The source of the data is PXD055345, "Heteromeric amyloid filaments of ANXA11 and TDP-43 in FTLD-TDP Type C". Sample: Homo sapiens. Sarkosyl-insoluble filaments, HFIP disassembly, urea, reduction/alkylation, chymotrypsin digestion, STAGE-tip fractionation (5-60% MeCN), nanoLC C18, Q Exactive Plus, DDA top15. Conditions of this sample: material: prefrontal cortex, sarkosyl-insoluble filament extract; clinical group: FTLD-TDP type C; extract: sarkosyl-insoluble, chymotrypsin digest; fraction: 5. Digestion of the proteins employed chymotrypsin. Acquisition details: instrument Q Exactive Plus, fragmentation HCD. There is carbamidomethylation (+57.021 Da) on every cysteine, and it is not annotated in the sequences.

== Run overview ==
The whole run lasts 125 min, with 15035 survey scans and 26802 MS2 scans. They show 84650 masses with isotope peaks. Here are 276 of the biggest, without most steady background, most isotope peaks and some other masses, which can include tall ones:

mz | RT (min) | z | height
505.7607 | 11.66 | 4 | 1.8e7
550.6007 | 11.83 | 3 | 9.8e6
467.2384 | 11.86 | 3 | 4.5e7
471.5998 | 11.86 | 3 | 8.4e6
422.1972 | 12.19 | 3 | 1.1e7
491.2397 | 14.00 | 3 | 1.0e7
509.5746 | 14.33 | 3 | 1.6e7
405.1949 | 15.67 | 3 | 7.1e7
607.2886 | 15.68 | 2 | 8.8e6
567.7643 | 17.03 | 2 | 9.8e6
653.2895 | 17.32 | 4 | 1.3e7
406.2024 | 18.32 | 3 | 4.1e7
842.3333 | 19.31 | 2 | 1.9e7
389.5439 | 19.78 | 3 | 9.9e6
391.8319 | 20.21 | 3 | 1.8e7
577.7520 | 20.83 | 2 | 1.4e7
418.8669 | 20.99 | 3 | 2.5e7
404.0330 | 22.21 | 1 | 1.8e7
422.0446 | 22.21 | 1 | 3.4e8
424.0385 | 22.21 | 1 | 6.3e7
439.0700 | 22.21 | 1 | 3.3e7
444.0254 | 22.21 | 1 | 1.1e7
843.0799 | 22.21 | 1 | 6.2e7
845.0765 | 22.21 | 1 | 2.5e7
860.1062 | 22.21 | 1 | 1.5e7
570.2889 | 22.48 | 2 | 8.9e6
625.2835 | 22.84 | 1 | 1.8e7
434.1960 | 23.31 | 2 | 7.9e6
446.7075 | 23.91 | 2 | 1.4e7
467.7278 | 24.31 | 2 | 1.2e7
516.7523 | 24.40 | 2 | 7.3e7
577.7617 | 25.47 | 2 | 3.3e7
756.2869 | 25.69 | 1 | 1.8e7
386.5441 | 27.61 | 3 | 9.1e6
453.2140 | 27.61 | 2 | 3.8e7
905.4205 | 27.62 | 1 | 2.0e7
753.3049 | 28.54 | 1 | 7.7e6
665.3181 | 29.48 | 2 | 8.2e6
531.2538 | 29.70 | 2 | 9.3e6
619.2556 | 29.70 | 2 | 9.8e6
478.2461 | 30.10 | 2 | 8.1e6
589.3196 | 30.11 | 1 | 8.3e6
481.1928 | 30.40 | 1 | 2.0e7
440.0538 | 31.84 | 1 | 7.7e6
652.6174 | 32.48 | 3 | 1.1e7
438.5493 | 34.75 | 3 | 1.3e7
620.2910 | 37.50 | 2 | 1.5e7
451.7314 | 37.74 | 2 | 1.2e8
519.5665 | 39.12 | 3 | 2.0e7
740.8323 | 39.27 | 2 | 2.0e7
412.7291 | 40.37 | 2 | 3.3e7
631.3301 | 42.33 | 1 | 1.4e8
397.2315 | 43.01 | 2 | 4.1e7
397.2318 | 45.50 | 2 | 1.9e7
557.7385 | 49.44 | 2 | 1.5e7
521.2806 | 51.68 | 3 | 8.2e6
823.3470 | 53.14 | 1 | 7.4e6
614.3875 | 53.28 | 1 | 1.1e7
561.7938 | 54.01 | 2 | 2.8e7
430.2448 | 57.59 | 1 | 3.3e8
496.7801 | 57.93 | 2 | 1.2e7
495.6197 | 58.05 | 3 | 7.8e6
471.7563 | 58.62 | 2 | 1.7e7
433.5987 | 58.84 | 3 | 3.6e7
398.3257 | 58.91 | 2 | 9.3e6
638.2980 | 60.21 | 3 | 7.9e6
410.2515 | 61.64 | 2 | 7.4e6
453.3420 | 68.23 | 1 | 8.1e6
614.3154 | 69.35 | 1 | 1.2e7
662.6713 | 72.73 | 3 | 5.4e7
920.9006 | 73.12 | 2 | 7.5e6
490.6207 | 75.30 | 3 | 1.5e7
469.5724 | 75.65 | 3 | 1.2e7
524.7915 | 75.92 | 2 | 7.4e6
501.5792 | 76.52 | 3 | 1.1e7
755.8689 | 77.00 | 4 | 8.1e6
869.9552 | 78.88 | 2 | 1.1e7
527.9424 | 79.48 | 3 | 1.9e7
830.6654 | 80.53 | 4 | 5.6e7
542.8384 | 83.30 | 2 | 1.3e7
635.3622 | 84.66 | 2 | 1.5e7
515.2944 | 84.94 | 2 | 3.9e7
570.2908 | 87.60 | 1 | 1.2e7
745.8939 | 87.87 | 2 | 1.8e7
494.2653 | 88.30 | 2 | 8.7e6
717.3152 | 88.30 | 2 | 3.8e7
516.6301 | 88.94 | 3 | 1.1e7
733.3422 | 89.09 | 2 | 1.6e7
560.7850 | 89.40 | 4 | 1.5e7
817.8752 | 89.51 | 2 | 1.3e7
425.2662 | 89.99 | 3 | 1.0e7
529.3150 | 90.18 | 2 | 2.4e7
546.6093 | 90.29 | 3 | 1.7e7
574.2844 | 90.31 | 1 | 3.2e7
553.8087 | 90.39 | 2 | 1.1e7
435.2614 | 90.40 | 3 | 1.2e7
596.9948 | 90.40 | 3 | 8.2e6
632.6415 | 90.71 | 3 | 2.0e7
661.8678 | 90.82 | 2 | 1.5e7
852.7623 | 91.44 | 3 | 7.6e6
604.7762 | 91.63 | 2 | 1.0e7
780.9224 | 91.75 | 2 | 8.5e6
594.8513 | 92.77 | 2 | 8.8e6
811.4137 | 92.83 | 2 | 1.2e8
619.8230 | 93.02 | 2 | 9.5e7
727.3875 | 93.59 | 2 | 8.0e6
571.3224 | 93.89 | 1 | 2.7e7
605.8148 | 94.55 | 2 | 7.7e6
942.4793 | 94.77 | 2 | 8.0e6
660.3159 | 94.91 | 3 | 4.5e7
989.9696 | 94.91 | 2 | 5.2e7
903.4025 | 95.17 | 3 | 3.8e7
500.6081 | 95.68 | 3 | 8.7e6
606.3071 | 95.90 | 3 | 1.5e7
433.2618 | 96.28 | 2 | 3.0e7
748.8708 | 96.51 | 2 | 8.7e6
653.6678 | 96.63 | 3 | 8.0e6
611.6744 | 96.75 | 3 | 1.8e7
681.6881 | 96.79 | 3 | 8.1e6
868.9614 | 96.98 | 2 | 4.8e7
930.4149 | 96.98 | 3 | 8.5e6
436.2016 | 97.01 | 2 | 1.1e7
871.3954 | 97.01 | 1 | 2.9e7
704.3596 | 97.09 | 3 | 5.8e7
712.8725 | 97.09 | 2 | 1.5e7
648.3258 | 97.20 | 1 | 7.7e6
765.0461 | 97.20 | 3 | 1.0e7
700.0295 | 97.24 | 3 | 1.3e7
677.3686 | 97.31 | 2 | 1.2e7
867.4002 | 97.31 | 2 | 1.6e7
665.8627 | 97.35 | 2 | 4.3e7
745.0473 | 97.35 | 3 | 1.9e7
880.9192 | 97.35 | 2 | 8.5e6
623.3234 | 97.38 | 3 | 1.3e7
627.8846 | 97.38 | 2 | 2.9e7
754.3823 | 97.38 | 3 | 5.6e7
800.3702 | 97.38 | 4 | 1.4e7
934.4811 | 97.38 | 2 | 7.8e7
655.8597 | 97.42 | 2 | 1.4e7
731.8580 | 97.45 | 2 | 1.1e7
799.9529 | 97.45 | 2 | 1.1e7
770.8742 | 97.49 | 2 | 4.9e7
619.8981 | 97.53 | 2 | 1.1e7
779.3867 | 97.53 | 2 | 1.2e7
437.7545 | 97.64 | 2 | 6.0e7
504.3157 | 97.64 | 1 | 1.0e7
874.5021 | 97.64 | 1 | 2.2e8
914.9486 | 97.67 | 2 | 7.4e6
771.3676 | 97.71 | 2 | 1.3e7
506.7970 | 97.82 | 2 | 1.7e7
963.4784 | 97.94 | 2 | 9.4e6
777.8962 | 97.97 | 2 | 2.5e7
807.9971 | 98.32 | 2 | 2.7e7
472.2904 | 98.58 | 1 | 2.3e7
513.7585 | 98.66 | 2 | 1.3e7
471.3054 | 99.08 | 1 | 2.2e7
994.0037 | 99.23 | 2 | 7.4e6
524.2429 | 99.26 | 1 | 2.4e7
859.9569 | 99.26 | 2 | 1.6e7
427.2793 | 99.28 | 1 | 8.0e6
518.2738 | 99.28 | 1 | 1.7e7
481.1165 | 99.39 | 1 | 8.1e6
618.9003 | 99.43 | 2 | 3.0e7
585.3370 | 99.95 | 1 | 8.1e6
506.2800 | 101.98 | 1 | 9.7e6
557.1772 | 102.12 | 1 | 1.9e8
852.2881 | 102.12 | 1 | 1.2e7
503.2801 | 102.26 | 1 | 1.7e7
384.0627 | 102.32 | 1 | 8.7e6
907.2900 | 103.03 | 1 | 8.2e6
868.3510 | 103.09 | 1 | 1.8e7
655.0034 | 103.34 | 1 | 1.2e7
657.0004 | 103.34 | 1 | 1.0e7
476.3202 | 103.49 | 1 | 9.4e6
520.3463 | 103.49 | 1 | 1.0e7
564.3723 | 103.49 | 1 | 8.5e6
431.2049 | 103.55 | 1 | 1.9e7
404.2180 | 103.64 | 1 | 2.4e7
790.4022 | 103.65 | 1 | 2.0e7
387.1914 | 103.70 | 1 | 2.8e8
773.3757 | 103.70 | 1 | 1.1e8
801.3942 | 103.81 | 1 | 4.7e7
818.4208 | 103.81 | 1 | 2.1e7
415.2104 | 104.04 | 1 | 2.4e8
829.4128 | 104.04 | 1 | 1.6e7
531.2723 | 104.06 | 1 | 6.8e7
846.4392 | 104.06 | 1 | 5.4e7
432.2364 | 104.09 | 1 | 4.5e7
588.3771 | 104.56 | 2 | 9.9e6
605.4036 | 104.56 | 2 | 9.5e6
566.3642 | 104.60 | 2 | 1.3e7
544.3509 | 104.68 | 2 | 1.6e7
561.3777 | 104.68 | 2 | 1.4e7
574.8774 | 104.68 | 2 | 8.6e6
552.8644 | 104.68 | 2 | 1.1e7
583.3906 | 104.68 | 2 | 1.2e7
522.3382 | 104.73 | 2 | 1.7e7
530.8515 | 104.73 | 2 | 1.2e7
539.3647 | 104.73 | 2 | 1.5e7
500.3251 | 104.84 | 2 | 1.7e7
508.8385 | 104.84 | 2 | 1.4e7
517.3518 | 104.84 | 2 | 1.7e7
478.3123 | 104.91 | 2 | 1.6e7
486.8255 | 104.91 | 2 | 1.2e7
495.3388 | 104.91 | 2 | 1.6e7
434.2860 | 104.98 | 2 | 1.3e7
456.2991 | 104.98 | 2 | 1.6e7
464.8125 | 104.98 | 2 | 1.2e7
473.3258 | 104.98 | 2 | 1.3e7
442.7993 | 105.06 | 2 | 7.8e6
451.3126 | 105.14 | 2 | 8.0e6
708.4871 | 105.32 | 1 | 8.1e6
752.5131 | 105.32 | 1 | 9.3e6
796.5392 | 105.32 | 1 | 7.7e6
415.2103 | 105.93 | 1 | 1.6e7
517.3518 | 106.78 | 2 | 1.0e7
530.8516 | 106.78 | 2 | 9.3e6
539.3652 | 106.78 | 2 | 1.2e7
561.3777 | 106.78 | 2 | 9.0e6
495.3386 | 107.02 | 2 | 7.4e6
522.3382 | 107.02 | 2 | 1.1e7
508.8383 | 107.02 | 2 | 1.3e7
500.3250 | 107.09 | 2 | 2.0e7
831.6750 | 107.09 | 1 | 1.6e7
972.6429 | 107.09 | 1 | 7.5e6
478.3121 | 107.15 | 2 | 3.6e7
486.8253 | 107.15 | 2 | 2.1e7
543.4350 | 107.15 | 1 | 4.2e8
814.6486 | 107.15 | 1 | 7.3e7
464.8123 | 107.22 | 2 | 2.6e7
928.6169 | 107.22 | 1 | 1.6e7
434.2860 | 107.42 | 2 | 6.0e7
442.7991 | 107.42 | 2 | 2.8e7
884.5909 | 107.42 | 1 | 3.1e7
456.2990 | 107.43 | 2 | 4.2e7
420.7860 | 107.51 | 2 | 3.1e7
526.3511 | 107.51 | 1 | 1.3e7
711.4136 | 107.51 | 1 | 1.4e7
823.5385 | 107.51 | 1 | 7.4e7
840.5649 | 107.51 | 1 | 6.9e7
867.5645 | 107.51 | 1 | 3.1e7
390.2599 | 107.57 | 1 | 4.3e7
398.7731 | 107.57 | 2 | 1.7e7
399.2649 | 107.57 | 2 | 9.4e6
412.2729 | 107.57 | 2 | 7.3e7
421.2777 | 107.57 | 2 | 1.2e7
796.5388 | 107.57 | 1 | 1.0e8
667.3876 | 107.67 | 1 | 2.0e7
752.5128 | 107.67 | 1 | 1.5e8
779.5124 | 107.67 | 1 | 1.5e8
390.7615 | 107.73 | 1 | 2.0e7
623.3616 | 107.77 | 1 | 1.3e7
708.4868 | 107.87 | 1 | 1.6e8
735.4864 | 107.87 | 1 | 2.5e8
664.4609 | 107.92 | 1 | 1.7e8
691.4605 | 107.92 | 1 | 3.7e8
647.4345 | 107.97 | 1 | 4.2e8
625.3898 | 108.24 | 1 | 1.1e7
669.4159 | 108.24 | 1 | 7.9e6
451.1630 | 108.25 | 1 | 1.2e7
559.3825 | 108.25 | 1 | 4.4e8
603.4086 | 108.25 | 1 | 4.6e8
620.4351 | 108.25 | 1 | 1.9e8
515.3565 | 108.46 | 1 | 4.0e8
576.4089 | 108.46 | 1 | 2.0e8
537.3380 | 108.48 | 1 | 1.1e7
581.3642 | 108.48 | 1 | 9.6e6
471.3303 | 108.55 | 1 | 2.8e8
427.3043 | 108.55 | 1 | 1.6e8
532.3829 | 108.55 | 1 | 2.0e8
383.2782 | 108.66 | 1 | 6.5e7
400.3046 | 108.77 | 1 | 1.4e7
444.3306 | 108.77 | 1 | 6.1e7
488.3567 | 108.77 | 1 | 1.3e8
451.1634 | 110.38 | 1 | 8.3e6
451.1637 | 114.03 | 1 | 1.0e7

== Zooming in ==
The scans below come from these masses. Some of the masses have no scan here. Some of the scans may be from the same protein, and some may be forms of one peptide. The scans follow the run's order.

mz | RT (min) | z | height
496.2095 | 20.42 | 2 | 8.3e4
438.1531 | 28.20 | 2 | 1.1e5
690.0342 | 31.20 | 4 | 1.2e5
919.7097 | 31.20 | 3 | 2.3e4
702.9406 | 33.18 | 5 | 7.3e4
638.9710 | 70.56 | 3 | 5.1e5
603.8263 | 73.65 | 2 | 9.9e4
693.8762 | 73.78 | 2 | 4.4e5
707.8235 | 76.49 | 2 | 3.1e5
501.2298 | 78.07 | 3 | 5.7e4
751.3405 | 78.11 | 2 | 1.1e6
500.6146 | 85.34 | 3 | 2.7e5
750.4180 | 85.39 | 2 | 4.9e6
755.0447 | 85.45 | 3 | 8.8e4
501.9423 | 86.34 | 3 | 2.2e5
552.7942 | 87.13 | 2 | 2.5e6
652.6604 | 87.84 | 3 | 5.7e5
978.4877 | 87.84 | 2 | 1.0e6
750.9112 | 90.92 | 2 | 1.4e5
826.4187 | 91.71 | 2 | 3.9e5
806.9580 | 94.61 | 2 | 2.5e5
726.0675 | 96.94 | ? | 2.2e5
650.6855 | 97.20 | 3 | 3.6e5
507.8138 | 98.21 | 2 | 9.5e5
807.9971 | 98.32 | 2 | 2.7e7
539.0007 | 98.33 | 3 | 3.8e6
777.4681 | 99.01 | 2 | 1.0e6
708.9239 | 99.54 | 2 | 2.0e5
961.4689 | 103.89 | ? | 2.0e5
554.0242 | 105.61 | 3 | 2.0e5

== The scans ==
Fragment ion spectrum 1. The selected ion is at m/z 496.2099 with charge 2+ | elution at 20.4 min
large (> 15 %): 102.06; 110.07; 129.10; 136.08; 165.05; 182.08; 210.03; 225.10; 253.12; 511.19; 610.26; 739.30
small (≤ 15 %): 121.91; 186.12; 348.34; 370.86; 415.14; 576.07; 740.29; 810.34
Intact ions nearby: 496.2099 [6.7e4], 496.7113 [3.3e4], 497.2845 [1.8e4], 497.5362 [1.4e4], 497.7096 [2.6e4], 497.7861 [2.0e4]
Sequences that fit:
#1 HSGNDVEAY, 0.95
From: NEDD8 ultimate buster 1 (NUB1, Q9Y5A7)
Fragment annotation: 102.06 is Imm-E; 110.07 is Imm-H; 136.08 is Imm-Y; 182.08 is y1+; 225.10 is b2+; 253.12 is y2+; 511.19 is b5+; 610.26 is b6+; 739.30 is b7+; 810.34 is b8+

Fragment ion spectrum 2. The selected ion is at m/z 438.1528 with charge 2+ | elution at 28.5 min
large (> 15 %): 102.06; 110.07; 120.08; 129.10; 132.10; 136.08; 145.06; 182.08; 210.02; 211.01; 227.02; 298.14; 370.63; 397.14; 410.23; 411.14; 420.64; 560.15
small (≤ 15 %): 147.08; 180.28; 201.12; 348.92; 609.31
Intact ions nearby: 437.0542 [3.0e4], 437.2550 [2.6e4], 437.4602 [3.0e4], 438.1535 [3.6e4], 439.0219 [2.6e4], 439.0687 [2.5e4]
Sequences that fit: unassigned

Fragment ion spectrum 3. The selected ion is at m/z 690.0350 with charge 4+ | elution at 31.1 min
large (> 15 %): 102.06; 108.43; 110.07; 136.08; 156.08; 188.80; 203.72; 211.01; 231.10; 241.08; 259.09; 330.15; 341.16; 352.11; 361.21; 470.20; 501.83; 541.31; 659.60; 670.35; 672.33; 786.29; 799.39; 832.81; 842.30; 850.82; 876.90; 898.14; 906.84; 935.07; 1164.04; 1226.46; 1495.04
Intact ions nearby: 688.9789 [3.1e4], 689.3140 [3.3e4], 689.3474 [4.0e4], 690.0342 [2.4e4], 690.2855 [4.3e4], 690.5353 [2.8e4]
Sequences that fit:
#1 ERIAAEEEEENDGHYQEEEEGGAH, 0.90
From: Autophagy-related protein 2 homolog B (ATG2B, Q96BY7)
Fragment annotation: 102.06 is a1+; 110.07 is Imm-H; 136.08 is Imm-Y; 156.08 is y1+; 231.10 is internal EE-CO; 241.08 is internal EE-H2O; 259.09 is internal EE; 341.16 is y4+; 470.20 is y5+; 541.31 is b5+; 670.35 is b6+; 786.29 is y14++; 799.39 is b7+; 842.30 is y15-NH3++; 850.82 is y15++

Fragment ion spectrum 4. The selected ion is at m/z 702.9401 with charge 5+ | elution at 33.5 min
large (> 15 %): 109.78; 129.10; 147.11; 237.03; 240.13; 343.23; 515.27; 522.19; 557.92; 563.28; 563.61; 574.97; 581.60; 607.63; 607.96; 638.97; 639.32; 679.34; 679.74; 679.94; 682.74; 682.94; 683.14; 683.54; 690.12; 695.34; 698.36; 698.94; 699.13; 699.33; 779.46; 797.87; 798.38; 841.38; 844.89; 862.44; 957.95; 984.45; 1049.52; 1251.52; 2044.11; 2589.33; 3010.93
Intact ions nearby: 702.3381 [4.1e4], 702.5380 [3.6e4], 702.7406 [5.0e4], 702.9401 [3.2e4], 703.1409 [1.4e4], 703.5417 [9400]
Sequences that fit: not identified

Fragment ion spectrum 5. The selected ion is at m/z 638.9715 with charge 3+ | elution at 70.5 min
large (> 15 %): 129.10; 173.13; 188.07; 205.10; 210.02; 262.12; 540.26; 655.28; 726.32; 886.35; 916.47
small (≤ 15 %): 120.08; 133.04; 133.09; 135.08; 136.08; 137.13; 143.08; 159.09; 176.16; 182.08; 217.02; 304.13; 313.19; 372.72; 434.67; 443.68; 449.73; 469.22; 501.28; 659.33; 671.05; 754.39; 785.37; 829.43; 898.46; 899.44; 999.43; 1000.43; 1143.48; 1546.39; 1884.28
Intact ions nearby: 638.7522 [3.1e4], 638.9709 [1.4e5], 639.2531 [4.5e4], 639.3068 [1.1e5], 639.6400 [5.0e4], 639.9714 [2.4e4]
Sequences that fit:
#1 PSKTSASIGSLCADARMY, 0.99
From: Myelin proteolipid protein (PLP1, P60201)
Fragment annotation: 133.04 is Imm-C(cam); 136.08 is Imm-Y; 182.08 is y1+; 262.12 is y4-NH3++; 313.19 is b3+; 434.67 is y7-H2O++; 443.68 is y7++; 449.73 is b10-H2O++; 469.22 is y3+; 540.26 is y4+; 655.28 is y5+; 659.33 is b7+; 726.32 is y6+; 829.43 is b9+; 886.35 is y7+; 898.46 is b10-H2O+; 899.44 is b10-NH3+; 916.47 is b10+; 999.43 is y8+; 1143.48 is y10+

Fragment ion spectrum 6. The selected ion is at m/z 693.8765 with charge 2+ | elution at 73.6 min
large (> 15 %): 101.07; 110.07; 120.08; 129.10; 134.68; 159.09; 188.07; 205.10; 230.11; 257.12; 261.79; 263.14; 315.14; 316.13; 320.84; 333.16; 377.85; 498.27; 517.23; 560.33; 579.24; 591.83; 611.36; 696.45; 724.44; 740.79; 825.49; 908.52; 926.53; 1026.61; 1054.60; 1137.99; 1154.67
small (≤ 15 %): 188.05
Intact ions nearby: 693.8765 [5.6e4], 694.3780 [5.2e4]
Sequences that fit:
#1 INNRLITTQQW, 0.99
From: ATP synthase F(0) complex subunit a (MT-ATP6, P00846)
Fragment annotation: 101.07 is Imm-Q; 159.09 is Imm-W; 205.10 is y1+; 230.11 is internal TQ; 257.12 is internal QQ; 315.14 is y2-H2O+; 316.13 is y2-NH3+; 333.16 is y2+; 498.27 is b4+; 591.83 is b10++; 611.36 is b5+; 696.45 is a6+; 724.44 is b6+; 825.49 is b7+; 908.52 is b8-H2O+; 926.53 is b8+; 1026.61 is a9+; 1054.60 is b9+

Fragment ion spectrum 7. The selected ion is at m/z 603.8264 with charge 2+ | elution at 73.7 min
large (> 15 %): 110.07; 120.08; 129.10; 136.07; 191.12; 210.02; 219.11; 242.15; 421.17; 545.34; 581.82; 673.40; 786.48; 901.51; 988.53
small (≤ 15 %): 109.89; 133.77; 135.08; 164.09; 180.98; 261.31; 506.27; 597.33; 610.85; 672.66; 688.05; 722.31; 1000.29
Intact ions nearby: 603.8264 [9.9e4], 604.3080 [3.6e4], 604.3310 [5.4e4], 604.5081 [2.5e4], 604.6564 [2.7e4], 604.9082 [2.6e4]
Sequences that fit:
#1 AFSDIQTGRVL, 0.99
From: Pre-mRNA-processing factor 19 (PRPF19, Q9UMS4)
Fragment annotation: 120.08 is Imm-F; 191.12 is a2+; 219.11 is b2+; 242.15 is internal IQ; 421.17 is b4+; 545.34 is y5+; 673.40 is y6+; 786.48 is y7+; 901.51 is y8+; 988.53 is y9+

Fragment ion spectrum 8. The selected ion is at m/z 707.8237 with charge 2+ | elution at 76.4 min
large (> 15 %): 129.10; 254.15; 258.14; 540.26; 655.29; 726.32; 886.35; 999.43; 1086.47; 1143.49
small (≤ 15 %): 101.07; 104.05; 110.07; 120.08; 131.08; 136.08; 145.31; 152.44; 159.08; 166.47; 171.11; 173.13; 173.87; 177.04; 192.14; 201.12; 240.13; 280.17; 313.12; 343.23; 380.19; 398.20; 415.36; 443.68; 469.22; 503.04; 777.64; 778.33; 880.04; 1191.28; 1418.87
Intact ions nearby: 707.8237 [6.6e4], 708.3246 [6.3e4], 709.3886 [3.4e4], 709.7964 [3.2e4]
Relative to scan 5, the neutral mass is about 500.26 Da lighter. The peaks in common include that scan's y3+, y4+, y5+, y6+, y7+, y7++, y8+ and y10+. Moved by the same mass: that scan's b7+ to 159.08 (b2+ here).
Sequences that fit:
#1 ASIGSLCADARMY, 0.99
From: Myelin proteolipid protein (PLP1, P60201)
Fragment annotation: 104.05 is Imm-M; 131.08 is a2+; 136.08 is Imm-Y; 159.08 is b2+; 171.11 is internal IG; 173.13 is internal SI-CO; 201.12 is internal SI; 240.13 is internal SIG-H2O; 254.15 is b3-H2O+; 258.14 is internal SIG; 313.12 is y2+; 398.20 is b5-H2O+; 443.68 is y7++; 469.22 is y3+; 540.26 is y4+; 655.29 is y5+; 726.32 is y6+; 886.35 is y7+; 999.43 is y8+; 1086.47 is y9+; 1143.49 is y10+

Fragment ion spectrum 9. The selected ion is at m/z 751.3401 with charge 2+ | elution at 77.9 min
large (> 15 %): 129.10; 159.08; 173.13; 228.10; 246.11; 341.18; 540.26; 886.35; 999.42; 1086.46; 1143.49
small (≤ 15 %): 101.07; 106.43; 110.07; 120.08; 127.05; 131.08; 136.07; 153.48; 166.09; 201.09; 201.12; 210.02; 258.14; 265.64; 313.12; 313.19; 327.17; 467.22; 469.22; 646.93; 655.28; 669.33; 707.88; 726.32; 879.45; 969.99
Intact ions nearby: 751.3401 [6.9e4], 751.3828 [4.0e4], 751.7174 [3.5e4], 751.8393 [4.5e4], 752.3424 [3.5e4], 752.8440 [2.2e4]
Compared with scan 8, the neutral mass is about 87.03 Da heavier. The peaks in common include that scan's y3+, y4+, y5+, y6+, y7+, y8+, y9+ and y10+. Moved by the same mass: scan 8's b2+ to 246.11 (b3+ here).
Sequences that fit:
#1 SASIGSLCADARMY, 0.99
From: Myelin proteolipid protein (PLP1, P60201)
Fragment annotation: 131.08 is a2+; 136.07 is Imm-Y; 159.08 is b2+; 173.13 is internal SI-CO; 201.12 is internal SI; 228.10 is b3-H2O+; 246.11 is b3+; 258.14 is internal SIG; 313.12 is y2+; 341.18 is b4-H2O+; 469.22 is y3+; 540.26 is y4+; 655.28 is y5+; 726.32 is y6+; 886.35 is y7+; 999.42 is y8+; 1086.46 is y9+; 1143.49 is y10+

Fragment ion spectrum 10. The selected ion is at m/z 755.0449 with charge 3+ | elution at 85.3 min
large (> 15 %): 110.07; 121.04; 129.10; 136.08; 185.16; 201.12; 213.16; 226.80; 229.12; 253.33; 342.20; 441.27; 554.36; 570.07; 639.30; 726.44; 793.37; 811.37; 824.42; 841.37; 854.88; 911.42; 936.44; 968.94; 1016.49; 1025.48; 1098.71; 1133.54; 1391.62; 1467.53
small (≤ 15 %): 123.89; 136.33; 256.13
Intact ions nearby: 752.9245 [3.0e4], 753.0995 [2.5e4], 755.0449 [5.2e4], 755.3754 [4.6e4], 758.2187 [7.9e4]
Sequences that fit: no peptide assigned

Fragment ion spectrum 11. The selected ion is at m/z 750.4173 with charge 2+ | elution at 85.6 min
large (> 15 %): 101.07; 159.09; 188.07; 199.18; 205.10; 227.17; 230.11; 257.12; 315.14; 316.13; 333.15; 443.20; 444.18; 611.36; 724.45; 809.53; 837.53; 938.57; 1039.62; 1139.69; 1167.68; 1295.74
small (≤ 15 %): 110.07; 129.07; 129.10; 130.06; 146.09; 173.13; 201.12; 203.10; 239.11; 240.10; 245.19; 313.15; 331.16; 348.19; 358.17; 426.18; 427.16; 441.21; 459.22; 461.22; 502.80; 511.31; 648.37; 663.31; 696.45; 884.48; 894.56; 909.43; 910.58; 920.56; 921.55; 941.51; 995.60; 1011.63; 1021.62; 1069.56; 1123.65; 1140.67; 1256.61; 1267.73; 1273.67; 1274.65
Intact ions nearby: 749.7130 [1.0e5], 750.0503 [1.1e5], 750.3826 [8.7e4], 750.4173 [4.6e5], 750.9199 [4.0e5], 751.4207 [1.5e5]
Compared with scan 6, the neutral mass is about 113.08 Da heavier. Recurring here: scan 6's y1+ and y2+. Moved by the same mass: that scan's b4+ to 611.36 (b5+ here), b5+ to 724.45 (b6+ here), b6+ to 837.53 (b7+ here), b7+ to 938.57 (b8+ here), b8+ to 1039.62 (b9+ here).
Sequences that fit:
#1 LINNRLITTQQW, 0.99
From: ATP synthase F(0) complex subunit a (MT-ATP6, P00846)
Fragment annotation: 101.07 is Imm-Q; 159.09 is Imm-W; 199.18 is a2+; 203.10 is internal TT; 205.10 is y1+; 227.17 is b2+; 230.11 is internal TQ; 257.12 is internal QQ; 313.15 is internal TTQ-H2O; 315.14 is y2-H2O+; 316.13 is y2-NH3+; 331.16 is internal TTQ; 333.15 is y2+; 358.17 is internal TQQ; 443.20 is y3-H2O+; 444.18 is y3-NH3+; 459.22 is internal TTQQ; 461.22 is y3+; 511.31 is b9-H2O++; 611.36 is b5+; 648.37 is b11++; 663.31 is y5+; 696.45 is a6+; 724.45 is b6+; 809.53 is a7+; 837.53 is b7+; 910.58 is a8+; 921.55 is b8-NH3+; 938.57 is b8+; 1011.63 is a9+; 1021.62 is b9-H2O+; 1039.62 is b9+; 1139.69 is a10+; 1167.68 is b10+; 1273.67 is y10+; 1295.74 is b11+

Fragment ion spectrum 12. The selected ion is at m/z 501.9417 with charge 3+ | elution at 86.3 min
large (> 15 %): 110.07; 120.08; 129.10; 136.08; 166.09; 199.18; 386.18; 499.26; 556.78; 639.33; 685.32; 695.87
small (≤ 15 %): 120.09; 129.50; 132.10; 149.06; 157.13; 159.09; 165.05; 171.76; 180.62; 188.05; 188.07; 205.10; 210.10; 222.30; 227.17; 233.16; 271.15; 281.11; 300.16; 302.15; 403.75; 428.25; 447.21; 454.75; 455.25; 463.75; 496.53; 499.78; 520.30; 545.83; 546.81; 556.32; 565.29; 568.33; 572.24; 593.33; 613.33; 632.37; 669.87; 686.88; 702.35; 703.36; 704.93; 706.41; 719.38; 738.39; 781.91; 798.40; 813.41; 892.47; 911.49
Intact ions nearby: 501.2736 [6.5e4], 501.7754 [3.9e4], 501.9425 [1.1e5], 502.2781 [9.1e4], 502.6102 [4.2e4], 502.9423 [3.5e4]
Sequences that fit:
#1 LINRN(+0.98)GELKLADF, 0.85
#2 LIN(+0.98)RNGELKLADF, 0.15
These differ only in where the modification sits.
From: Cyclin-dependent kinase 5 (CDK5, Q00535)
Fragment annotation, assuming the first: 120.08 is Imm-F; 166.09 is y1+; 199.18 is a2+; 227.17 is b2+; 271.15 is internal NR; 281.11 is y2+; 300.16 is internal GEL; 386.18 is internal NRN(+0.98); 428.25 is internal GELK; 499.26 is internal INRN(+0.98); 520.30 is b9++; 568.33 is b10-NH3++; 593.33 is y5+; 639.33 is y11++; 669.87 is b12++; 686.88 is y12-H2O++; 695.87 is y12++; 706.41 is y6+; 798.40 is b7+; 892.47 is y8+; 911.49 is b8+

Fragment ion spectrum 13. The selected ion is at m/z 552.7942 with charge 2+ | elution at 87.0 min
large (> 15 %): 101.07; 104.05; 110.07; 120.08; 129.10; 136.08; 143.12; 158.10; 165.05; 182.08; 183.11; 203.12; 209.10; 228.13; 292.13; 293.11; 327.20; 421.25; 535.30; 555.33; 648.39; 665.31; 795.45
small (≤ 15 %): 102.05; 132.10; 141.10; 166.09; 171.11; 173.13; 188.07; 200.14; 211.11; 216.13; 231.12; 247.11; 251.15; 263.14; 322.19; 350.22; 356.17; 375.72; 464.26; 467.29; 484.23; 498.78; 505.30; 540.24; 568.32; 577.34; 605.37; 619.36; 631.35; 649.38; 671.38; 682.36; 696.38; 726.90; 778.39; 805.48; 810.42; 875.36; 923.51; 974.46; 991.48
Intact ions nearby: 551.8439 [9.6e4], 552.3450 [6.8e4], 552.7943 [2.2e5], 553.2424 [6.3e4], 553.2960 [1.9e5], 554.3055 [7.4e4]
Sequences that fit:
#1 INVIHAFQY, 0.99
From: Myelin proteolipid protein (PLP1, P60201)
Fragment annotation: 101.07 is Imm-Q; 110.07 is Imm-H; 120.08 is Imm-F; 136.08 is Imm-Y; 182.08 is y1+; 200.14 is a2+; 211.11 is b2-NH3+; 228.13 is b2+; 292.13 is y2-H2O+; 293.11 is y2-NH3+; 322.19 is internal IHA; 327.20 is b3+; 350.22 is internal VIH; 356.17 is internal HAF; 421.25 is internal VIHA; 464.26 is internal NVIH; 484.23 is internal HAFQ; 577.34 is b5+; 631.35 is b6-NH3+; 648.39 is b6+; 665.31 is y5+; 778.39 is y6+; 795.45 is b7+; 923.51 is b8+; 974.46 is y8-NH3+; 991.48 is y8+

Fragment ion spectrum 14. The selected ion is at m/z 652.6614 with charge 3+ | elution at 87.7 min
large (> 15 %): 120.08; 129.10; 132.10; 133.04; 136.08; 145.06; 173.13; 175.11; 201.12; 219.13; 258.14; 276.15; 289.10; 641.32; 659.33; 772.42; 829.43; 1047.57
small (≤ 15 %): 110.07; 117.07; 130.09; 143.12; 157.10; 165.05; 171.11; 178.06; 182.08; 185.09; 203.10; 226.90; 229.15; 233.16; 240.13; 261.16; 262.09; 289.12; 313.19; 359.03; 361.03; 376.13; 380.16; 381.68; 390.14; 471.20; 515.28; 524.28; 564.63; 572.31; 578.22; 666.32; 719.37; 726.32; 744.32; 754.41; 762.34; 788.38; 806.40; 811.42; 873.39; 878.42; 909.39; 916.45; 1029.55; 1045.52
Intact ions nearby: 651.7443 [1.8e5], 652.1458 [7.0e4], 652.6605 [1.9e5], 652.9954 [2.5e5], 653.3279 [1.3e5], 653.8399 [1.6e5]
Sequences that fit:
#1 TTCQSIAFPSKTSASIGSL, 0.90
From: Myelin proteolipid protein (PLP1, P60201)
Fragment annotation: 117.07 is internal GS-CO; 120.08 is Imm-F; 132.10 is y1+; 133.04 is Imm-C(cam); 143.12 is internal IG-CO; 145.06 is internal GS; 171.11 is internal IG; 175.11 is a2+; 185.09 is b2-H2O+; 201.12 is y2-H2O+; 203.10 is b2+; 219.13 is y2+; 258.14 is y3-H2O+; 262.09 is internal TC; 276.15 is y3+; 289.10 is internal CQ; 313.19 is internal PSK; 376.13 is internal CQS; 390.14 is internal TCQ; 515.28 is y11-H2O++; 524.28 is y11++; 572.31 is internal PSKTSA; 578.22 is b5+; 762.34 is b7+; 1029.55 is y11-H2O+; 1047.57 is y11+

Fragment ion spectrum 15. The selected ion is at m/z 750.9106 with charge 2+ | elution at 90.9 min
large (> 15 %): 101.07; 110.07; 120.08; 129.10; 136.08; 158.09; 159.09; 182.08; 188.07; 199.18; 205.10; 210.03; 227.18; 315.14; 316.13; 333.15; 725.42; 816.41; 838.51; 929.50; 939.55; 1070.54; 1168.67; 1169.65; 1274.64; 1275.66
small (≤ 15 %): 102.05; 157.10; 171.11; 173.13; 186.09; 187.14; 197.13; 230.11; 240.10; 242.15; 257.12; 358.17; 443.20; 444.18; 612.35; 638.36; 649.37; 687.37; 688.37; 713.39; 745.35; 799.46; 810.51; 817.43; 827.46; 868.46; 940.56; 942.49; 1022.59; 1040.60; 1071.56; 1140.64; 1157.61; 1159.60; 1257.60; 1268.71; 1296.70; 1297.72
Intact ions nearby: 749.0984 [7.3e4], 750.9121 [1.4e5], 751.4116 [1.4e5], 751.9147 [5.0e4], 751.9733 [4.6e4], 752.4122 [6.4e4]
Against scan 11, the neutral mass is about 0.99 Da heavier. The peaks in common include that scan's b2+, y1+ and y2+. Shifted by that mass: that scan's b5+ to 612.35, b6+ to 725.42, b7+ to 838.51, b8+ to 939.55, b9+ to 1040.60.
Sequences that fit:
#1 LIN(+0.98)NRLITTQQW, 0.70
#2 LINN(+0.98)RLITTQQW, 0.30
These differ only in where the modification sits.
From: ATP synthase F(0) complex subunit a (MT-ATP6, P00846)
Fragment annotation, assuming the first: 101.07 is Imm-Q; 159.09 is Imm-W; 199.18 is a2+; 205.10 is y1+; 227.18 is b2+; 315.14 is y2-H2O+; 316.13 is y2-NH3+; 333.15 is y2+; 358.17 is internal TQQ; 443.20 is y3-H2O+; 444.18 is y3-NH3+; 612.35 is b5+; 725.42 is b6+; 810.51 is a7+; 838.51 is b7+; 939.55 is b8+; 1022.59 is b9-H2O+; 1040.60 is b9+; 1159.60 is y9+; 1168.67 is b10+; 1257.60 is y10-NH3+; 1274.64 is y10+; 1296.70 is b11+

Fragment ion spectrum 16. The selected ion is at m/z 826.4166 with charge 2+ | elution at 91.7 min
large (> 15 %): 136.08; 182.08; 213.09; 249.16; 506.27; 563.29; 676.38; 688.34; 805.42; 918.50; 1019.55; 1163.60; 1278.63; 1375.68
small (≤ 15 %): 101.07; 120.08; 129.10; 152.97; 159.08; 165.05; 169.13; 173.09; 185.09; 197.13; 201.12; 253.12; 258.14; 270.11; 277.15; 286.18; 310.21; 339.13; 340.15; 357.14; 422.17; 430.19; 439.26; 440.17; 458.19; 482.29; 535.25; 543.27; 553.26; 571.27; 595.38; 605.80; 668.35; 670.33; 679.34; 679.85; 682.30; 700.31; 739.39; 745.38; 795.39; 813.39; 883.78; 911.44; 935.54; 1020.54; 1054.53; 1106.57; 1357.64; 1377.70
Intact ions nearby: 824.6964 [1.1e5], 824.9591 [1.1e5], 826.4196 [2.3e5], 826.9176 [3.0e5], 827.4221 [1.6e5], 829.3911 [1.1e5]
Sequences that fit:
#1 YLPDGSTIEIGPSRF, 0.99
From: Alpha-centractin (ACTR1A, P61163)
Fragment annotation: 120.08 is Imm-F; 136.08 is Imm-Y; 185.09 is internal PS; 213.09 is internal PD; 249.16 is a2+; 270.11 is internal PDG; 277.15 is b2+; 357.14 is internal PDGS; 458.19 is internal PDGST; 506.27 is y4+; 563.29 is y5+; 571.27 is internal PDGSTI; 676.38 is y6+; 679.34 is y13-H2O++; 688.34 is y13++; 805.42 is y7+; 918.50 is y8+; 1019.55 is y9+; 1163.60 is y11+; 1278.63 is y12+; 1375.68 is y13+

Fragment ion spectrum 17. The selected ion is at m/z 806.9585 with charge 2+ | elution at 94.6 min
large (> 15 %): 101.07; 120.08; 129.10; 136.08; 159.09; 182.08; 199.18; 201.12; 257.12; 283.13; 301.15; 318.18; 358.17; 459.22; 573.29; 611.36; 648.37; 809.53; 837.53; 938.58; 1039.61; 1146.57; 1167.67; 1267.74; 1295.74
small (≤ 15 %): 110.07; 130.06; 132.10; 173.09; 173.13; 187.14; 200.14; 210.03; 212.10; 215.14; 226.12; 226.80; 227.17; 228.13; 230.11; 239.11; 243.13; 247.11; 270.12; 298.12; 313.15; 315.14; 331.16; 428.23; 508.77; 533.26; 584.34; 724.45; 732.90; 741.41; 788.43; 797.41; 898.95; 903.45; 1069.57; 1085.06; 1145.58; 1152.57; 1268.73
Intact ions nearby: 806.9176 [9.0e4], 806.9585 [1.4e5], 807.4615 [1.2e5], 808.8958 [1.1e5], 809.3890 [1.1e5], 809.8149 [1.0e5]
Compared with scan 11, this peptide measures about 113.08 Da heavier. Shared peaks include scan 11's b5+, b6+, b7+, b8+, b9+, b10+, b11+ and b11++. Moved by the same mass: that scan's y1+ to 318.18 (y2+ here).
Sequences that fit:
#1 LINNRLITTQQWL, 0.99
From: ATP synthase F(0) complex subunit a (MT-ATP6, P00846)
Fragment annotation: 101.07 is Imm-Q; 132.10 is y1+; 159.09 is Imm-W; 187.14 is internal IT-CO; 199.18 is a2+; 200.14 is internal IN-CO; 212.10 is internal TQ-H2O; 215.14 is internal IT; 227.17 is b2+; 228.13 is internal IN; 230.11 is internal TQ; 257.12 is internal QQ; 313.15 is internal TTQ-H2O; 315.14 is internal QW; 318.18 is y2+; 331.16 is internal TTQ; 358.17 is internal TQQ; 428.23 is y3-H2O+; 459.22 is internal TTQQ; 584.34 is b10++; 611.36 is b5+; 648.37 is b11++; 724.45 is b6+; 732.90 is b12-NH3++; 741.41 is b12++; 809.53 is a7+; 837.53 is b7+; 938.58 is b8+; 1039.61 is b9+; 1167.67 is b10+; 1267.74 is a11+; 1295.74 is b11+

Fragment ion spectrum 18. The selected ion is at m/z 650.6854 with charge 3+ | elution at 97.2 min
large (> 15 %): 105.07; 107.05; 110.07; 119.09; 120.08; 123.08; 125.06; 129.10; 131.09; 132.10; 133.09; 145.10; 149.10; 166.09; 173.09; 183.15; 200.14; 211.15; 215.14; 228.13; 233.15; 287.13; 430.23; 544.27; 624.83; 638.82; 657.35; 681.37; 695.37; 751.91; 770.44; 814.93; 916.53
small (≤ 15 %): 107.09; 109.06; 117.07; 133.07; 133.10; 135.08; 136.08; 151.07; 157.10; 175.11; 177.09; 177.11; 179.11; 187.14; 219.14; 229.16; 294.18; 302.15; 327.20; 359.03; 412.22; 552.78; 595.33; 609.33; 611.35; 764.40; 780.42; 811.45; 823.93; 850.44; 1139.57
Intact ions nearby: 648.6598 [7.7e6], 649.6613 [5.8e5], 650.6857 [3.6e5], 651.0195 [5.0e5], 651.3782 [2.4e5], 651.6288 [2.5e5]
Sequences that fit:
#1 TANITAGHLLM(+15.99)HLIGSATL, 0.99
From: ATP synthase F(0) complex subunit a (MT-ATP6, P00846)
Fragment annotation: 110.07 is Imm-H; 132.10 is y1+; 145.10 is a2+; 173.09 is b2+; 215.14 is y2-H2O+; 233.15 is y2+; 287.13 is b3+; 430.23 is y5-H2O+; 638.82 is b12++; 695.37 is b13++; 751.91 is b14++; 780.42 is b15++; 814.93 is b16-H2O++; 823.93 is b16++; 850.44 is b17-H2O++; 1139.57 is b11+

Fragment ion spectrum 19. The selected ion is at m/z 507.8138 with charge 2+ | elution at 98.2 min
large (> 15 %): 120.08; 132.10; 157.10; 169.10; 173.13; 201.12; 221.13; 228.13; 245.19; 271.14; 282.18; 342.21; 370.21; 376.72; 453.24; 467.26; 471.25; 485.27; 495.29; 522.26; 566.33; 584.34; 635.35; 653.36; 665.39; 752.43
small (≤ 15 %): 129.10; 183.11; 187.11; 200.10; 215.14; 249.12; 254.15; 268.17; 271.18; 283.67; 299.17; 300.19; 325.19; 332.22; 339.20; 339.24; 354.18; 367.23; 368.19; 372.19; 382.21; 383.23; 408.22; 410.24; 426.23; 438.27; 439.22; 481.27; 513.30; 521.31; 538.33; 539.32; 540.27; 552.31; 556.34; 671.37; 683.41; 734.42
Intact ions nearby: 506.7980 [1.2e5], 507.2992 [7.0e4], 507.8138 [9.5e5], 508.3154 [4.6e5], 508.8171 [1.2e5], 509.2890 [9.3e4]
Sequences that fit:
#1 VGAAATLVSLL, 0.99
From: Myelin proteolipid protein (PLP1, P60201)
Fragment annotation: 129.10 is a2+; 132.10 is y1+; 157.10 is b2+; 200.10 is internal GAA; 228.13 is b3+; 245.19 is y2+; 271.14 is internal GAAA; 271.18 is a4+; 282.18 is internal LVS-H2O; 299.17 is b4+; 300.19 is internal LVS; 332.22 is y3+; 342.21 is a5+; 370.21 is b5+; 453.24 is b6-H2O+; 471.25 is b6+; 556.34 is a7+; 566.33 is b7-H2O+; 584.34 is b7+; 665.39 is b8-H2O+; 683.41 is b8+; 752.43 is b9-H2O+

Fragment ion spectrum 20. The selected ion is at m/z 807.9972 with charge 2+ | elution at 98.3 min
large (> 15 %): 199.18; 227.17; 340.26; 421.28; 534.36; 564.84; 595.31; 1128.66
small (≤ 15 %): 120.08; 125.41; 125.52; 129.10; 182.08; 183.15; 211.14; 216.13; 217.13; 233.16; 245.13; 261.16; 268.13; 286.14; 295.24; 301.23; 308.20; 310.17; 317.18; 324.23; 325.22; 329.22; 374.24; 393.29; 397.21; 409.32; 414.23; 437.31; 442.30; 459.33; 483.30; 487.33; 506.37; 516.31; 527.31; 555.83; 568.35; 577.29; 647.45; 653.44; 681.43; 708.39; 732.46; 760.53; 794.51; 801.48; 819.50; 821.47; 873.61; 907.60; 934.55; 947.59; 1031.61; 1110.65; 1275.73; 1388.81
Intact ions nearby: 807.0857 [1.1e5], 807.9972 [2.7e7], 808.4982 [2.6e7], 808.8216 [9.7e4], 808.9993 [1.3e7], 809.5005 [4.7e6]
Sequences that fit:
#1 IILFPPLLIPTSKY, 0.99
From: ATP synthase F(0) complex subunit a (MT-ATP6, P00846)
Fragment annotation: 120.08 is Imm-F; 182.08 is y1+; 183.15 is internal PL-CO; 199.18 is a2+; 211.14 is internal PL; 216.13 is internal SK; 217.13 is internal FP-CO; 227.17 is b2+; 233.16 is internal LF-CO; 245.13 is internal FP; 261.16 is internal LF; 268.13 is internal PTS-H2O; 286.14 is internal PTS; 308.20 is internal PPL; 310.17 is y2+; 317.18 is internal TSK; 324.23 is internal PLL; 340.26 is b3+; 374.24 is internal ILF; 397.21 is y3+; 414.23 is internal PTSK; 421.28 is internal PPLL; 437.31 is internal PLLI; 459.33 is a4+; 487.33 is b4+; 516.31 is y9++; 534.36 is internal PPLLI; 555.83 is y10-H2O++; 564.84 is y10++; 577.29 is y5-H2O+; 595.31 is y5+; 653.44 is a6+; 681.43 is b6+; 708.39 is y6+; 794.51 is b7+; 821.47 is y7+; 907.60 is b8+; 934.55 is y8+; 1031.61 is y9+; 1110.65 is y10-H2O+; 1128.66 is y10+; 1275.73 is y11+; 1388.81 is y12+

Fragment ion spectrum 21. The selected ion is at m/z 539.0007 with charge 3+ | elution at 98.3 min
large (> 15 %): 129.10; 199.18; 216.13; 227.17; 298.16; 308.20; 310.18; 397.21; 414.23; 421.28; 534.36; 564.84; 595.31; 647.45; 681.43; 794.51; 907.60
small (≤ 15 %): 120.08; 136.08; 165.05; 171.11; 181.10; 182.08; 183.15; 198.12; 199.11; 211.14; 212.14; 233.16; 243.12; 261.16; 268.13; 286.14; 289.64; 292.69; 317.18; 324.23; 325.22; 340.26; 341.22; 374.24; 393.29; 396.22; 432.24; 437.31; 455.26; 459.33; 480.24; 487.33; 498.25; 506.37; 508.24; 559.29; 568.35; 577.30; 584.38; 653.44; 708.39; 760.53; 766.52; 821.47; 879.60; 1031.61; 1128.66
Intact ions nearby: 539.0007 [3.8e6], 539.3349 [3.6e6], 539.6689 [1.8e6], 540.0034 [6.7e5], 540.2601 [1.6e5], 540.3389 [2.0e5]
Same neutral mass as scan 20, at another charge and at about the same time. Recurring here: scan 20's y2+, y3+, y5+, y6+, y7+, y9+, y10+ and y10++.
Sequences that fit:
#1 IILFPPLLIPTSKY, 0.99
From: ATP synthase F(0) complex subunit a (MT-ATP6, P00846)
Fragment annotation: 120.08 is Imm-F; 136.08 is Imm-Y; 182.08 is y1+; 183.15 is internal PL-CO; 198.12 is internal SK-H2O; 199.11 is y3++; 199.18 is a2+; 211.14 is internal PL; 216.13 is internal SK; 227.17 is b2+; 233.16 is internal LF-CO; 261.16 is internal LF; 268.13 is internal PTS-H2O; 286.14 is internal PTS; 289.64 is y5-NH3++; 298.16 is y5++; 308.20 is internal PPL; 310.18 is y2+; 317.18 is internal TSK; 324.23 is internal PLL; 340.26 is b3+; 374.24 is internal ILF; 397.21 is y3+; 414.23 is internal PTSK; 421.28 is internal PPLL; 437.31 is internal PLLI; 455.26 is internal LFPP; 459.33 is a4+; 480.24 is y4-H2O+; 487.33 is b4+; 498.25 is y4+; 534.36 is internal PPLLI; 564.84 is y10++; 577.30 is y5-H2O+; 584.38 is b5+; 595.31 is y5+; 653.44 is a6+; 681.43 is b6+; 708.39 is y6+; 766.52 is a7+; 794.51 is b7+; 821.47 is y7+; 879.60 is a8+; 907.60 is b8+; 1031.61 is y9+; 1128.66 is y10+

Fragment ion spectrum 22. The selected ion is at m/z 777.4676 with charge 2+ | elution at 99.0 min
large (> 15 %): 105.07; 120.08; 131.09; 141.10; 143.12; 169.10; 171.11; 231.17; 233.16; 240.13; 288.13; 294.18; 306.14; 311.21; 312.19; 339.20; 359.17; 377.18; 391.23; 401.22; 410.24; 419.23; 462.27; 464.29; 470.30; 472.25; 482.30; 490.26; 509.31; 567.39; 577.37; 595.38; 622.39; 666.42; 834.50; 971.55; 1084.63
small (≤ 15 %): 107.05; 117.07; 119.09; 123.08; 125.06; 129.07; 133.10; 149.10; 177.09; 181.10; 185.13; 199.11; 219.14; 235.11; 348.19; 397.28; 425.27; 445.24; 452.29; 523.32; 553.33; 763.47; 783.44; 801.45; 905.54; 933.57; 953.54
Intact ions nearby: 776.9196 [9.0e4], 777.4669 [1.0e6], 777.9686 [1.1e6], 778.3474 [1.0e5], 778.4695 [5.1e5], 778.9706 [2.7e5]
Sequences that fit:
#1 ASFIAPTILGLPAAVL, 0.90
From: ATP synthase F(0) complex subunit a (MT-ATP6, P00846)
Fragment annotation: 120.08 is Imm-F; 231.17 is y2+; 240.13 is internal PAA; 288.13 is b3-H2O+; 294.18 is internal PTI-H2O; 306.14 is b3+; 312.19 is internal PTI; 339.20 is internal GLPA; 348.19 is internal SFI; 391.23 is a4+; 397.28 is internal ILGL; 401.22 is b4-H2O+; 419.23 is b4+; 425.27 is internal PTIL; 462.27 is a5+; 470.30 is y5+; 472.25 is b5-H2O+; 482.30 is internal PTILG; 490.26 is b5+; 595.38 is internal PTILGL; 783.44 is b8-H2O+; 801.45 is b8+; 953.54 is b10-H2O+; 971.55 is b10+; 1084.63 is b11+

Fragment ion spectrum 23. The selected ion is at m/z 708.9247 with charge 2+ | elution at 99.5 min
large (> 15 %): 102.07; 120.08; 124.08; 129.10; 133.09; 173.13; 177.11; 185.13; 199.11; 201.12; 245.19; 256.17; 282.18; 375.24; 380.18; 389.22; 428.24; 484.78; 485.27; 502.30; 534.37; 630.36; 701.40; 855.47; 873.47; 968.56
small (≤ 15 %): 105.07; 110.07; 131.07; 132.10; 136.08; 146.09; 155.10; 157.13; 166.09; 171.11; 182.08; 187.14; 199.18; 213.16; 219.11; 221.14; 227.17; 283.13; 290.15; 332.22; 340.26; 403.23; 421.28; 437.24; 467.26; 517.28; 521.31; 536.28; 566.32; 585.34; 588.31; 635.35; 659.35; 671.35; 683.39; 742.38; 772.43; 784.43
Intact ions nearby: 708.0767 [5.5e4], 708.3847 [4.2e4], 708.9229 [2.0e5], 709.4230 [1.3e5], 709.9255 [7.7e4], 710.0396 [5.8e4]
Against scan 19, this peptide measures about 402.22 Da heavier. The peaks in common include that scan's y1+, y2+ and y3+. Moved by the same mass: that scan's b3+ to 630.36 (b7+ here), b4+ to 701.40 (b8+ here), b5+ to 772.43 (b9+ here), b6+ to 873.47 (b10+ here).
Sequences that fit:
#1 IAAFVGAAATLVSLL, 0.99
From: Myelin proteolipid protein (PLP1, P60201)
Fragment annotation: 120.08 is Imm-F; 132.10 is y1+; 157.13 is a2+; 185.13 is b2+; 227.17 is y2-H2O+; 245.19 is y2+; 256.17 is b3+; 290.15 is internal AAF; 332.22 is y3+; 375.24 is a4+; 389.22 is internal AAFV; 403.23 is b4+; 502.30 is b5+; 630.36 is b7+; 683.39 is b8-H2O+; 701.40 is b8+; 772.43 is b9+; 855.47 is b10-H2O+; 873.47 is b10+; 968.56 is b11-H2O+

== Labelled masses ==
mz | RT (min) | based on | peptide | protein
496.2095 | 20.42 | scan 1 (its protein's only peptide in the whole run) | HSGNDVEAY | NUB1 (rests on one peptide)
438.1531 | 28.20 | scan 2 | no label | -
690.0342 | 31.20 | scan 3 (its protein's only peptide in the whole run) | ERIAAEEEEENDGHYQEEEEGGAH | ATG2B (rests on one peptide)
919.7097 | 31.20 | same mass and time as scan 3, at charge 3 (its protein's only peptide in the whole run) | ERIAAEEEEENDGHYQEEEEGGAH | ATG2B (rests on one peptide)
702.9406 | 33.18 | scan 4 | no label | -
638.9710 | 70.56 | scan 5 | PSKTSASIGSLCADARMY | PLP1
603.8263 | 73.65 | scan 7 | AFSDIQTGRVL | PRPF19
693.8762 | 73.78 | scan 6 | INNRLITTQQW | MT-ATP6
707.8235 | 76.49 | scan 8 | ASIGSLCADARMY | PLP1
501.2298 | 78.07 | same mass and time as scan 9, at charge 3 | SASIGSLCADARMY | PLP1
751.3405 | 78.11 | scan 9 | SASIGSLCADARMY | PLP1
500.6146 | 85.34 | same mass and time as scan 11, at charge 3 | LINNRLITTQQW | MT-ATP6
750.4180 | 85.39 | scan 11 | LINNRLITTQQW | MT-ATP6
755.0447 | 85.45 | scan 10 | no label | -
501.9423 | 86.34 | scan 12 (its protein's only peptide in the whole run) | LINRN(+0.98)GELKLADF (site uncertain) | CDK5 (rests on one peptide)
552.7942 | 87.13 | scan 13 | INVIHAFQY | PLP1
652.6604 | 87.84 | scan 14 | TTCQSIAFPSKTSASIGSL | PLP1
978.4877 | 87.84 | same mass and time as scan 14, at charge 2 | TTCQSIAFPSKTSASIGSL | PLP1
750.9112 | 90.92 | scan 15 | LIN(+0.98)NRLITTQQW (site uncertain) | MT-ATP6
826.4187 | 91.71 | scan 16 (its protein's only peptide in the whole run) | YLPDGSTIEIGPSRF | ACTR1A (rests on one peptide)
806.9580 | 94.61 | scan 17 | LINNRLITTQQWL | MT-ATP6
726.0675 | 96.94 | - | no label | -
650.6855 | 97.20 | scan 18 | TANITAGHLLM(+15.99)HLIGSATL | MT-ATP6
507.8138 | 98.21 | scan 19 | VGAAATLVSLL | PLP1
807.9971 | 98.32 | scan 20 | IILFPPLLIPTSKY | MT-ATP6
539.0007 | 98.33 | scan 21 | IILFPPLLIPTSKY | MT-ATP6
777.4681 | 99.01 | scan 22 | ASFIAPTILGLPAAVL | MT-ATP6
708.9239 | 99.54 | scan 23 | IAAFVGAAATLVSLL | PLP1
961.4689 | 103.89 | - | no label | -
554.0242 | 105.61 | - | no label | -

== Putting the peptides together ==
- Scans 5, 8, 9, 13, 14, 19 and 23: 7 peptides of Myelin proteolipid protein (PLP1, P60201). These scans cover residues 62-70, 182-207 and 241-255 of its 277 residues.
- Scans 6, 11, 15, 17, 18, 20, 21 and 22: 6 peptides of ATP synthase F(0) complex subunit a (MT-ATP6, P00846). These scans cover residues 7-49 and 161-179 of its 226 residues.